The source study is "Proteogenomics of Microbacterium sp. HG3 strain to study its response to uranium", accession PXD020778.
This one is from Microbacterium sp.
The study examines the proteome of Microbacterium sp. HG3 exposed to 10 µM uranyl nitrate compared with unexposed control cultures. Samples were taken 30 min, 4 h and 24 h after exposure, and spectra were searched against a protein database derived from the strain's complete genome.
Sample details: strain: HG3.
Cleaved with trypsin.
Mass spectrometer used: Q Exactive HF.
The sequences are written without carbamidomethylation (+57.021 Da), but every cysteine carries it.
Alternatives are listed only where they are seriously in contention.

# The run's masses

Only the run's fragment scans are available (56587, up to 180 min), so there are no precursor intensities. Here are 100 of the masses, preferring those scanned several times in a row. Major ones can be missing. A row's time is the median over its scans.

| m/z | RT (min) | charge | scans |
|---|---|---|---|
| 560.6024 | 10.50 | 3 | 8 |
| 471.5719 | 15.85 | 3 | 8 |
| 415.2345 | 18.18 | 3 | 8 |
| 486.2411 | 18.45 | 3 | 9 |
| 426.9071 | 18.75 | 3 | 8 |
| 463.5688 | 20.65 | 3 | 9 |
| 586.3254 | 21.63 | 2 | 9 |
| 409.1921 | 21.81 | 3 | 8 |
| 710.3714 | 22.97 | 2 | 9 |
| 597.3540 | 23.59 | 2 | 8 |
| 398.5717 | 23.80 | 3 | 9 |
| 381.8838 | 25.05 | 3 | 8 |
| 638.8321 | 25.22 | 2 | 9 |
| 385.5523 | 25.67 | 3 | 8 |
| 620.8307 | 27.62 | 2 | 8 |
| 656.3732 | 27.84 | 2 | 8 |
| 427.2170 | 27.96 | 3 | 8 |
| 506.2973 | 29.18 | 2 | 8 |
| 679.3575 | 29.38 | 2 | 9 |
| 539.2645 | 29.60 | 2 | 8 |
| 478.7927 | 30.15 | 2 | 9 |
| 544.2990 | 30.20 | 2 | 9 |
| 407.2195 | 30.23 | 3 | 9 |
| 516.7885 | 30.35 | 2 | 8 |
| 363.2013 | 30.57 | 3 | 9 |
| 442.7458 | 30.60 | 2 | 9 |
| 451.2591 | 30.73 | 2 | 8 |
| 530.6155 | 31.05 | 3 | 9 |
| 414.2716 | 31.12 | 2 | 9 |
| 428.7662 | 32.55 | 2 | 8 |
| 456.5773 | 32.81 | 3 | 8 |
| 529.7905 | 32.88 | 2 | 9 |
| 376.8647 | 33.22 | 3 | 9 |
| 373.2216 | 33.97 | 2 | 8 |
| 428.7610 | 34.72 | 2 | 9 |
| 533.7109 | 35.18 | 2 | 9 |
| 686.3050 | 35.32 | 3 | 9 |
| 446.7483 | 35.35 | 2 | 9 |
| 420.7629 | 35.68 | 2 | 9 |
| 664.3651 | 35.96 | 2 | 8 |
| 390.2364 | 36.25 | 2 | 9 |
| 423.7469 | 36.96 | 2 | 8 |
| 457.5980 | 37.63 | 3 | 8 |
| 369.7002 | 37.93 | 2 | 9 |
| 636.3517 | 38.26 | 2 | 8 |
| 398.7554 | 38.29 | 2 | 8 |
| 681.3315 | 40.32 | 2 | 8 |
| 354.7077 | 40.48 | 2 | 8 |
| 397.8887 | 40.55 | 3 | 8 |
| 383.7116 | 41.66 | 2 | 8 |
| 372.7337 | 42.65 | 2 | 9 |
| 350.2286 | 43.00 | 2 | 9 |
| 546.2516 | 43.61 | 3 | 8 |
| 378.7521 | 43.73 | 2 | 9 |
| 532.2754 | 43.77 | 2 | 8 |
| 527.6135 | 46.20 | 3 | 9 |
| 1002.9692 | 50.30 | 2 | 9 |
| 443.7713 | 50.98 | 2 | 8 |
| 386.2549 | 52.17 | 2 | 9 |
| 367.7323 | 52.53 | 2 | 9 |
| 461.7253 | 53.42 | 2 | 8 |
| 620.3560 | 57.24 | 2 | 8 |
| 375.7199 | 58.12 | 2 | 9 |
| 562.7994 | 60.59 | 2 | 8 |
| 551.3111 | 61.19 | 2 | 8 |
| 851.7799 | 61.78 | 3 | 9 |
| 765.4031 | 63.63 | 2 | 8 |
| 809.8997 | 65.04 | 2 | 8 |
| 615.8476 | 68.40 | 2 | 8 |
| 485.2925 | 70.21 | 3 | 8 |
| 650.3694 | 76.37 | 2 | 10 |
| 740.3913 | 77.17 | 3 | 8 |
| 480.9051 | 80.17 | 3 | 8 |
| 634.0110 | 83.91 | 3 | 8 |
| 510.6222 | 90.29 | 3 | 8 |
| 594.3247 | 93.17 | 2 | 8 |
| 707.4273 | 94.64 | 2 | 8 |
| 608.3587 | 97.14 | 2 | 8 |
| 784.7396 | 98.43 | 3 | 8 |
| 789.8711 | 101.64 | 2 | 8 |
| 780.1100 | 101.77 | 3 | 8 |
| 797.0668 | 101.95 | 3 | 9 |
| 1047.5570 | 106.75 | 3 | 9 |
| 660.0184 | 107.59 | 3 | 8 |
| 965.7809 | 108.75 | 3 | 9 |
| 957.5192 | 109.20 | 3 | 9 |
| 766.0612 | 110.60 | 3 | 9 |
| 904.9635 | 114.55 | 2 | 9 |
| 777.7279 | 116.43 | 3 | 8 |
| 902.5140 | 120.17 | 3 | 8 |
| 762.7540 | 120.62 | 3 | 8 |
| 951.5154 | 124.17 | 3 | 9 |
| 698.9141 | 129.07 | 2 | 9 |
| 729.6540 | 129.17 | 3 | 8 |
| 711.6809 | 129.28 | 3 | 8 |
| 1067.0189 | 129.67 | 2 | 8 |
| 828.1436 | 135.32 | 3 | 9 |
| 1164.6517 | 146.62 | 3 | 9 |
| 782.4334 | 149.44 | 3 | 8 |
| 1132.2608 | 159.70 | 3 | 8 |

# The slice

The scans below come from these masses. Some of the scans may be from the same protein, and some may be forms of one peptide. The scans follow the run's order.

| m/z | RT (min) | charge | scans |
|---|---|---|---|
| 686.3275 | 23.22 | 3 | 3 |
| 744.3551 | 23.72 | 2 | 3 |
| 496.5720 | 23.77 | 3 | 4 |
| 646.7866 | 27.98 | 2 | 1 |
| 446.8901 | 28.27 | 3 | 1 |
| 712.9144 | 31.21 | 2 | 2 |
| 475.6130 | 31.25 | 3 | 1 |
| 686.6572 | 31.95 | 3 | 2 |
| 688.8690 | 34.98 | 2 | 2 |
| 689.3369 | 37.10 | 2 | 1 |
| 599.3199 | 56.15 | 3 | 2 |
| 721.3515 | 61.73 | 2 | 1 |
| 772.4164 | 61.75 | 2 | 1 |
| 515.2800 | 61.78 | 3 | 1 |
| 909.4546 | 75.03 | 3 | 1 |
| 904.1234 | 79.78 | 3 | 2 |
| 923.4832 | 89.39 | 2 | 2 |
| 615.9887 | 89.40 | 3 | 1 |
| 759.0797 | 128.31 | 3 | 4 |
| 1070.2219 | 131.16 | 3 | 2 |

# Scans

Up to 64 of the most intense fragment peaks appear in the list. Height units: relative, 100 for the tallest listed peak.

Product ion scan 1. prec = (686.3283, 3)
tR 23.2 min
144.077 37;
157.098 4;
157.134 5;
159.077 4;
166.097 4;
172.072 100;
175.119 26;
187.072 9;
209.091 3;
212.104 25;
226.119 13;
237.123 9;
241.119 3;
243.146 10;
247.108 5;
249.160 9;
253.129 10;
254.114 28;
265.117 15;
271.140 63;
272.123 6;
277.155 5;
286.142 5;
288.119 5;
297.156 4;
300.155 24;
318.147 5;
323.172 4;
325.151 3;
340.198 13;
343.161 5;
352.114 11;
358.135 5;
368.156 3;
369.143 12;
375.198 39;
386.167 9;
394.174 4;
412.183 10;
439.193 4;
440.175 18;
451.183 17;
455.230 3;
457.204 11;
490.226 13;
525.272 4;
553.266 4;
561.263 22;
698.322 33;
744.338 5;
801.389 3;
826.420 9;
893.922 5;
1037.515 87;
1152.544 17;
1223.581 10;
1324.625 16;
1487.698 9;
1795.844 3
Assignment: NGVDAIYTADPNKHADAER
Confidence: high, 99%
Ion assignments: b2 (172.072); y9 (1037.515); b3 (271.140); y3 (375.198); a2 (144.077); y6 (698.322); b3-17 (254.114); y1 (175.119); internal-PN (212.104); internal-DAI (300.155); y5 (561.263); b5-17 (440.175); internal-YTAD (451.183); y10 (1152.544); y12 (1324.625); internal-YT (265.117); y4 (490.226); internal-PNK (340.198); b4-17 (369.143); b5 (457.204); y11 (1223.581); b3-18 (253.129); a3 (243.146); y7 (826.420); internal-IY-28 (249.160); internal-DA (187.072); y13 (1487.698); b4 (386.167); internal-YT-28 (237.123); internal-GVD (272.123); internal-VDA (286.142); internal-TAD (288.119); internal-YT-18 (247.108); internal-IY (277.155); y16(2+) (893.922); internal-GVDA (343.161); internal-DA-28 (159.077); internal-GV (157.098); b6-17 (553.266); b5-18 (439.193); b4-18 (368.156)

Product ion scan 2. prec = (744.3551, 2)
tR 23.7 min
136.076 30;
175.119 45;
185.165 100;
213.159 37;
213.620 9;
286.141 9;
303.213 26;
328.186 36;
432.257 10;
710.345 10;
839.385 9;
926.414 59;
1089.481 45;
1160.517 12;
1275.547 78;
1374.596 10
Assignment: IVDAYSEYDEKR
Confidence: high, 99%
Ion assignments: a2 (185.165); y10 (1275.547); y7 (926.414); y1 (175.119); y8 (1089.481); b2 (213.159); b3 (328.186); imm Y (136.076); y2 (303.213); y9 (1160.517); y3 (432.257); y5 (710.345); internal-VDA (286.141); y6 (839.385)

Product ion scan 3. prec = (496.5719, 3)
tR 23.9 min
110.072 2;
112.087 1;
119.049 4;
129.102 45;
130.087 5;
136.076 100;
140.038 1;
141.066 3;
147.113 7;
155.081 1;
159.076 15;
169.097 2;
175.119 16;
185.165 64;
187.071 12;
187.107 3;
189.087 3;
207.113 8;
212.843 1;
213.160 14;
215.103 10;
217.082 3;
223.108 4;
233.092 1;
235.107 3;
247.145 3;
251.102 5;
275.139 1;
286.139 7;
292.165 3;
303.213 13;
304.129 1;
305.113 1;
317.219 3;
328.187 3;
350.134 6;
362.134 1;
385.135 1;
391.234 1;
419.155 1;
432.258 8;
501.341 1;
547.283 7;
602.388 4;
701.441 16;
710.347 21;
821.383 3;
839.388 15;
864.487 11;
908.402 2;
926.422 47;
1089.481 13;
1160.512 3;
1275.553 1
Same neutral mass as scan 2, at another charge and at about the same time. Recurring here: that scan's y2, y3, y5, y6, y7, y8, y9 and y10.
Assignment: IVDAYSEYDEKR
Confidence: high, 99%
Ion assignments: imm Y (136.076); a2 (185.165); y7 (926.422); y5 (710.347); y1 (175.119); internal-DA-28 (159.076); y6 (839.388); b2 (213.160); y8 (1089.481); y2 (303.213); internal-DA (187.071); internal-VD (215.103); internal-AY-28 (207.113); y3 (432.258); y4 (547.283); internal-VDA (286.139); internal-DAY (350.134); internal-YS (251.102); internal-YS-28 (223.108); b3 (328.187); internal-SE (217.082); internal-SE-28 (189.087); internal-VD-28 (187.107); y6-18 (821.383); internal-AY (235.107); y9 (1160.512); y7-18 (908.402); imm R-17 (112.087); y10 (1275.553); internal-YS-18 (233.092)

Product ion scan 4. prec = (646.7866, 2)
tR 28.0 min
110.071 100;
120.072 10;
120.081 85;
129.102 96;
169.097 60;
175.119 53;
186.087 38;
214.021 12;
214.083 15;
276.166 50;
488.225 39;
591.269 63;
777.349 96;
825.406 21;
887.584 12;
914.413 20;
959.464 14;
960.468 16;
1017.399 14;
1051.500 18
Assignment: GSSFHWGEETR
Confidence: high, 99%
Ion assignments: imm H (110.071); y6 (777.349); imm F (120.081); y5 (591.269); y1 (175.119); y2 (276.166); y7 (914.413); b3-18 (214.083); b9 (1017.399)

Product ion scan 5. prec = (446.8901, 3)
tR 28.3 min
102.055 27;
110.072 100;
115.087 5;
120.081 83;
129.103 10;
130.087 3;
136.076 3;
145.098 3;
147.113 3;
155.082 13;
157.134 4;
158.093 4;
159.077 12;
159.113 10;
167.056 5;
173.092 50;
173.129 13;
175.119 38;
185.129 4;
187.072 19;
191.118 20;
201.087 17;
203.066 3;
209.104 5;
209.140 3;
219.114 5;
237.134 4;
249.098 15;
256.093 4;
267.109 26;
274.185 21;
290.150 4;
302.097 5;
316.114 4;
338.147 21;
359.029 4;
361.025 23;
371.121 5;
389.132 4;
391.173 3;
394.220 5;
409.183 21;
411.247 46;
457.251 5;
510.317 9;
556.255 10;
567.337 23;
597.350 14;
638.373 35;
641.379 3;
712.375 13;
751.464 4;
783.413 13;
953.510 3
Assignment: [Acetyl]-SHAAFADSVHVR
Confidence: high, 99%
Ion assignments: imm H (110.072); imm F (120.081); y3 (411.247); y1 (175.119); a1 (102.055); b2 (267.109); b3 (338.147); b4 (409.183); y2 (274.185); internal-AF-28 (191.118); internal-AD (187.072); b2-18 (249.098); y5 (597.350); y7 (783.413); y6 (712.375); internal-AD-28 (159.077); b5 (556.255); y4 (510.317); y3-17 (394.220); internal-HA (209.104); internal-AF (219.114); internal-VH (237.134); y1-17 (158.093); internal-AAF (290.150); internal-DS (203.066); internal-VH-28 (209.140); b4-18 (391.173)

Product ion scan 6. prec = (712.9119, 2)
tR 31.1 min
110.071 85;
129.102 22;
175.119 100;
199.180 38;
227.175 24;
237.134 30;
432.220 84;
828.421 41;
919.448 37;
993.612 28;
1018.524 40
Assignment: IILTRPAVEAGER
Confidence: fairly high, 90%
Ion assignments: y1 (175.119); y4 (432.220); y8 (828.421); a2 (199.180); b9 (993.612); b2 (227.175)

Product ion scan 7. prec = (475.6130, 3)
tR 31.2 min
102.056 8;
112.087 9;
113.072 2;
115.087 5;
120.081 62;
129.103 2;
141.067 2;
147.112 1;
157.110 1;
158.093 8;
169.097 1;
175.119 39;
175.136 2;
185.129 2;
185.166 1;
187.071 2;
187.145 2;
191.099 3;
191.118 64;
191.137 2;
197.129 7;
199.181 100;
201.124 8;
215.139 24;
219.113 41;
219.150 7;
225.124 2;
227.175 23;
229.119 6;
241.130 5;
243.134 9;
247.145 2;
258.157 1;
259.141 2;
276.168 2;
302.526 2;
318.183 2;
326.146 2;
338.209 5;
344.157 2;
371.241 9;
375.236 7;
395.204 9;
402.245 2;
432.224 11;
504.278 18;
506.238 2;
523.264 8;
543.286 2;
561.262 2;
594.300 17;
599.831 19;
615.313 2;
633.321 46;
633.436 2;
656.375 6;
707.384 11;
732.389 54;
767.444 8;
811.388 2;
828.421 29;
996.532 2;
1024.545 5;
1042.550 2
Same neutral mass as scan 6, in a different charge state and at about the same time. Recurring here: that scan's b2, y1, y4 and y8.
Assignment: IILTRPAVEAGER
Confidence: high, 99%
Ion assignments: a2 (199.181); y1 (175.119); y8 (828.421); b2 (227.175); y11(2+) (599.831); y4 (432.224); internal-LTR (371.241); imm R-17 (112.087); y1-17 (158.093); imm E (102.056); y12(2+) (656.375); y10(2+) (543.286); y5 (561.262); y3-17 (344.157); y8-17 (811.388); y1-18 (157.110)

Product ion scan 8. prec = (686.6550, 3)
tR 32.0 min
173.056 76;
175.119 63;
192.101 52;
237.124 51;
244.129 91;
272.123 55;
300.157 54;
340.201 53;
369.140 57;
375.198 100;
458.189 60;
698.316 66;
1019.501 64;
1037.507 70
Relative to scan 1, this peptide measures about 0.98 Da heavier. Recurring here: that scan's y1, y3, y6 and y9. Moved by the same mass: that scan's b2 to 173.056, b3 to 272.123, b5 to 458.189.
Assignment: N[Deamidated]GVDAIYTADPNKHADAER
Confidence: fairly high, 90%
Ion assignments: y3 (375.198); a3 (244.129); b2 (173.056); y9 (1037.507); y6 (698.316); y9-18 (1019.501); y1 (175.119); b5 (458.189); b4-18 (369.140); b3 (272.123); internal-DAI (300.157)

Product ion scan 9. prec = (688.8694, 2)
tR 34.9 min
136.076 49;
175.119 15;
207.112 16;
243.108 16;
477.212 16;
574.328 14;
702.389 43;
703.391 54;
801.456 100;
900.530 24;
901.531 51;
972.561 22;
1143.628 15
Assignment: YAGNAVVGAAGTVAR
Confidence: fairly high, 90%
Ion assignments: y9 (801.456); imm Y (136.076); y8 (702.389); y10 (900.530); b5 (477.212); a2 (207.112); internal-AGN (243.108); y1 (175.119); y6 (574.328)

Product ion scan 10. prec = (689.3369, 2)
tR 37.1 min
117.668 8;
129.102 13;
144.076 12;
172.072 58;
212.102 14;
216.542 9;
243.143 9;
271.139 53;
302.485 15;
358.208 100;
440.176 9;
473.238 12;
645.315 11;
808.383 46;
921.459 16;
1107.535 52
Relative to scan 1, this peptide measures about 679.30 Da lighter. Recurring here: scan 1's b2 and b3. Shifted by that mass: scan 1's y9 to 358.208 (y3 here), y10 to 473.238 (y4 here), y12 to 645.315 (y6 here), y13 to 808.383 (y7 here).
Assignment: NGVDAIYTADPNK
Confidence: high, 99%
Ion assignments: y3 (358.208); b2 (172.072); b3 (271.139); y10 (1107.535); y7 (808.383); y8 (921.459); internal-PN (212.102); y1-18 (129.102); y4 (473.238); a2 (144.076); y6 (645.315); b5-17 (440.176); a3 (243.143)

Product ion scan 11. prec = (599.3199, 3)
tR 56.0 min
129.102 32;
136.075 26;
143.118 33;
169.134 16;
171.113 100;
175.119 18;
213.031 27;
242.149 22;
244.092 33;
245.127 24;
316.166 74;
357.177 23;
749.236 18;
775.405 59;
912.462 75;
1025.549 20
Assignment: LGADVPFALHGGTAVGTGR
Confidence: fairly high, 90%
Ion assignments: b2 (171.113); y10 (912.462); y3-17 (316.166); y9 (775.405); internal-GAD (244.092); a2 (143.118); internal-PF (245.127); b4 (357.177); b3 (242.149); y11 (1025.549); y1 (175.119)

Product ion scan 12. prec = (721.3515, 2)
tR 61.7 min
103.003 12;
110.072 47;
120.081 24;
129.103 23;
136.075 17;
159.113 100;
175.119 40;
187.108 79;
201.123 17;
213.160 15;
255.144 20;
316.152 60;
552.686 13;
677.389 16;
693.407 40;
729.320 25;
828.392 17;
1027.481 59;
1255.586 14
Assignment: SVEVAQVYDFER
Confidence: high, 99%
Ion assignments: a2 (159.113); b2 (187.108); b3 (316.152); y8 (1027.481); y1 (175.119); y5 (729.320); imm F (120.081); y6 (828.392); imm Y (136.075); y10 (1255.586)

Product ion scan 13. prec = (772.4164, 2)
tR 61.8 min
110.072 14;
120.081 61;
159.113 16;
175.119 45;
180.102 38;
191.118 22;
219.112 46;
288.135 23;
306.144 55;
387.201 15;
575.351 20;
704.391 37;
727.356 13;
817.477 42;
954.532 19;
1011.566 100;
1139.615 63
Assignment: FASVQGHLESILSR
Confidence: high, 99%
Ion assignments: y9 (1011.566); y10 (1139.615); imm F (120.081); b3 (306.144); b2 (219.112); y1 (175.119); y7 (817.477); y6 (704.391); b3-18 (288.135); a2 (191.118); y5 (575.351); y8 (954.532); b4-18 (387.201); imm H (110.072); b7 (727.356)

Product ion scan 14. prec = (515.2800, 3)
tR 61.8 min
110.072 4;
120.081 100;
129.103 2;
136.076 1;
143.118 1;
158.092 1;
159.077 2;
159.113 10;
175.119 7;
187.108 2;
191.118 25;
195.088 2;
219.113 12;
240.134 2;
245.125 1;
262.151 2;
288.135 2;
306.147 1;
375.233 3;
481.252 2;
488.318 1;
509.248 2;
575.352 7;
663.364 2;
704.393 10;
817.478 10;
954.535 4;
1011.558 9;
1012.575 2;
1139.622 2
The same neutral mass as scan 13, in a different charge state and at about the same time. The peaks in common include that scan's b3, y1, y5, y6, y7, y8, y9 and y10.
Assignment: FASVQGHLESILSR
Confidence: high, 99%
Ion assignments: imm F (120.081); a2 (191.118); b2 (219.113); internal-SV-28 (159.113); y7 (817.478); y6 (704.393); y9 (1011.558); y1 (175.119); y5 (575.352); imm H (110.072); y8 (954.535); y3 (375.233); y10 (1139.622); y2 (262.151); internal-SV (187.108); internal-GH (195.088); b3-18 (288.135); internal-AS (159.077); y12(2+) (663.364); b3 (306.147); y1-17 (158.092); y2-17 (245.125); y4 (488.318)

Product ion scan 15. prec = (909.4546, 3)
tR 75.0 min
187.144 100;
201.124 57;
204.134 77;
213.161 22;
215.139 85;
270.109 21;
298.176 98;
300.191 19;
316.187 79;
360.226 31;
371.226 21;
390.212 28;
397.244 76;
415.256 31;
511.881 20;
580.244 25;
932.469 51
Assignment: TLTVVAQPGDYFTLCKPGM[Oxidation]VGDGVGK
Confidence: low, 60%
Ion assignments: a2 (187.144); b3-18 (298.176); b2 (215.139); b3 (316.187); y2 (204.134); b4-18 (397.244); internal-TV (201.124); y4 (360.226); b4 (415.256); internal-PGDYF (580.244); internal-PGD (270.109); internal-TVV (300.191)

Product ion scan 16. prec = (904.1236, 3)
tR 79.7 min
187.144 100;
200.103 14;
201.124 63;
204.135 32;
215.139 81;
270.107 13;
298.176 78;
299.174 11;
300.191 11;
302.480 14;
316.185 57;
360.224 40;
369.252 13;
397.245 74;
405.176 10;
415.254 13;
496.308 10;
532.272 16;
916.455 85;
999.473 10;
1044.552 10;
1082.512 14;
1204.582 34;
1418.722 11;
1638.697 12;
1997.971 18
Assignment: TLTVVAQPGDYFTLCKPGMVGDGVGK
Confidence: fairly high, 90%
Ion assignments: a2 (187.144); y10 (916.455); b2 (215.139); b3-18 (298.176); b4-18 (397.245); internal-TV (201.124); b3 (316.185); y4 (360.224); y12 (1204.582); y2 (204.135); y19 (1997.971); y6 (532.272); internal-AQ (200.103); internal-PGD (270.107); b4 (415.254); internal-TVV (300.191); y14 (1418.722); internal-VAQ (299.174); y11 (1044.552); y19(2+) (999.473); b5-18 (496.308)

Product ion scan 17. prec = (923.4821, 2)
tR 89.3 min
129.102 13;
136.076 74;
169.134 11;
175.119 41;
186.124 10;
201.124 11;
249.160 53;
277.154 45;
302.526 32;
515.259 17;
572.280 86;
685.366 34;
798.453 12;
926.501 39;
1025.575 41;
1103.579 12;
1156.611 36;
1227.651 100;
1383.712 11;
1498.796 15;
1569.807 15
Assignment: IYADGVAMVQLLGPQDR
Confidence: high, 99%
Ion assignments: y11 (1227.651); y5 (572.280); imm Y (136.076); a2 (249.160); b2 (277.154); y9 (1025.575); y1 (175.119); y8 (926.501); y10 (1156.611); y6 (685.366); y4 (515.259); y15 (1569.807); y14 (1498.796); y7 (798.453)

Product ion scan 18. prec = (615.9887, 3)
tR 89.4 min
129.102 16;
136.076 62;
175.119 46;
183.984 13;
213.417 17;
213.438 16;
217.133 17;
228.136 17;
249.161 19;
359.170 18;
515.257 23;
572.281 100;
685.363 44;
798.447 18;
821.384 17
The same neutral mass as scan 17, in a different charge state and at about the same time. Recurring here: that scan's y1, y4, y5, y6 and y7.
Assignment: IYADGVAMVQLLGPQDR
Confidence: fairly high, 90%
Ion assignments: y5 (572.281); imm Y (136.076); y1 (175.119); y6 (685.363); y4 (515.257); a2 (249.161); y7 (798.447); b8 (821.384); internal-VQ (228.136)

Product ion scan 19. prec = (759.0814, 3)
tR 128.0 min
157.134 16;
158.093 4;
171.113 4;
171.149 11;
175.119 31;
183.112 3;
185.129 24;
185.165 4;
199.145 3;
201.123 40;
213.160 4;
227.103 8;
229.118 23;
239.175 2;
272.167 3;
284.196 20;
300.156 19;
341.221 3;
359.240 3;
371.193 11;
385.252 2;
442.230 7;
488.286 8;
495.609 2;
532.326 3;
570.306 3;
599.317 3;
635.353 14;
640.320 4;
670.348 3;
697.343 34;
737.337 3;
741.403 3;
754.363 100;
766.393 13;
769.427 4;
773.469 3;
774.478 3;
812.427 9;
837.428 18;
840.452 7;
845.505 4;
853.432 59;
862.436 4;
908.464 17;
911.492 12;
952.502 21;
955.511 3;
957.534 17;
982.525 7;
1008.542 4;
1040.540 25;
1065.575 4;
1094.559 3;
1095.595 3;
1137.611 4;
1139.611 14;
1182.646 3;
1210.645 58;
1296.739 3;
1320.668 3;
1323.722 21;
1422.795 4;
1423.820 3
Assignment: DIAAAVDRVEVAIVVGGGNFFR
Confidence: high, 99%
Ion assignments: y7 (754.363); y8 (853.432); b12 (1210.645); a2 (201.123); y6 (697.343); y1 (175.119); b10 (1040.540); internal-IA (185.129); b2 (229.118); b13 (1323.722); y9 (952.502); internal-VAI (284.196); b3 (300.156); internal-IA-28 (157.134); b11 (1139.611); b9 (911.492); internal-VV-28 (171.149); b4 (371.193); b8 (812.427); b5 (442.230); internal-IV-28 (185.165); internal-AV (171.113); internal-IV (213.160); y10 (1065.575); b14 (1422.795); y5 (640.320); y1-17 (158.093); internal-VV (199.145); a12 (1182.646); b11(2+) (570.306); y7-17 (737.337)

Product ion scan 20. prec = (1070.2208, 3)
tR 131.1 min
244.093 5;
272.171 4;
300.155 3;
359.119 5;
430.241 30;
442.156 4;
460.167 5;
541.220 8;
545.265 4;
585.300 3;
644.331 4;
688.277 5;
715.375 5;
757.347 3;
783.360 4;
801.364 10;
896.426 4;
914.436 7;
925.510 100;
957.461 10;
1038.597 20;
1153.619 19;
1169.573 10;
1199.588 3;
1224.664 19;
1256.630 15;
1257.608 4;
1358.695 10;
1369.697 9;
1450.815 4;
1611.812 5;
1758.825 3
Assignment: DGADTVELLSGDVRDVDLLADIPLAVDGTPR at M+1
Confidence: fairly high, 90%
Ion assignments: y9 (925.510); y4 (430.241); y10 (1038.597); y12 (1224.664); y11 (1153.619); b8 (801.364); b6-18 (541.220); b9 (914.436); y7 (715.375); b7 (688.277); b5 (460.167); b3 (244.093); b4 (359.119); y6 (644.331); y14 (1450.815); b5-18 (442.156); y5 (545.265); y2 (272.171); b8-18 (783.360); b9-18 (896.426); internal-LAD (300.155)

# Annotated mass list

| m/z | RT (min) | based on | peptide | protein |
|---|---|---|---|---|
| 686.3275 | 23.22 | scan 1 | NGVDAIYTADPNKHADAER | pyrH |
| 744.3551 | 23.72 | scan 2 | IVDAYSEYDEKR | PhoH-like protein (A0A4Y4B337) |
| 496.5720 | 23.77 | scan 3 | IVDAYSEYDEKR | PhoH-like protein (A0A4Y4B337) |
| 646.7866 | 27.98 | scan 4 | GSSFHWGEETR | - |
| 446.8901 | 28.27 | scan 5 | [Acetyl]-SHAAFADSVHVR | 4-(Cytidine 5'-diphospho)-2-C-methyl-D-erythritol kinase (A0ACD4B358) |
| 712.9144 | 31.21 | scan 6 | IILTRPAVEAGER | PhoH-like protein (A0A4Y4B337) |
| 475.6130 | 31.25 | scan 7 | IILTRPAVEAGER | PhoH-like protein (A0A4Y4B337) |
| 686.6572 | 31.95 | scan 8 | N[Deamidated]GVDAIYTADPNKHADAER | pyrH |
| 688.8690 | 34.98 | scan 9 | YAGNAVVGAAGTVAR | - |
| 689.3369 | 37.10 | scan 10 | NGVDAIYTADPNK | pyrH |
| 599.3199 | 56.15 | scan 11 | LGADVPFALHGGTAVGTGR | 4-(Cytidine 5'-diphospho)-2-C-methyl-D-erythritol kinase (A0ACD4B358) |
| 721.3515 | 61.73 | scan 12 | SVEVAQVYDFER | - |
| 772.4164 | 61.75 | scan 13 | FASVQGHLESILSR | phzE1 |
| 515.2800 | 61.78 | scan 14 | FASVQGHLESILSR | phzE1 |
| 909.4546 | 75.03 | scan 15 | TLTVVAQPGDYFTLCKPGM[Oxidation]VGDGVGK (uncertain) | - |
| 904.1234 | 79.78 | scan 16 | TLTVVAQPGDYFTLCKPGMVGDGVGK | - |
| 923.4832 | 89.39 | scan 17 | IYADGVAMVQLLGPQDR | PhoH-like protein (A0A4Y4B337) |
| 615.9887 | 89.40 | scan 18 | IYADGVAMVQLLGPQDR | PhoH-like protein (A0A4Y4B337) |
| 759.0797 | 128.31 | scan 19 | DIAAAVDRVEVAIVVGGGNFFR | pyrH |
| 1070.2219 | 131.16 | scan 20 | DGADTVELLSGDVRDVDLLADIPLAVDGTPR at M+1 | - |

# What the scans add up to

- Scans 1, 8, 10 and 19: 3 peptides of UMP kinase (pyrH, A0ACD4B1L8, Microbacterium maritypicum). These scans cover residues 37-58 and 162-180 of its 238 residues.
- Scans 2, 3, 6, 7, 17 and 18: 3 peptides of PhoH-like protein (F6W70_09560, A0A4Y4B337, Microbacterium maritypicum). These scans cover residues 23-39, 175-187 and 322-333 of its 370 residues.
- Scans 5 and 11: 2 peptides of 4-(Cytidine 5'-diphospho)-2-C-methyl-D-erythritol kinase (NMQ05_12645, A0ACD4B358, Microbacterium maritypicum). These scans cover residues 2-13 and 142-160 of its 310 residues.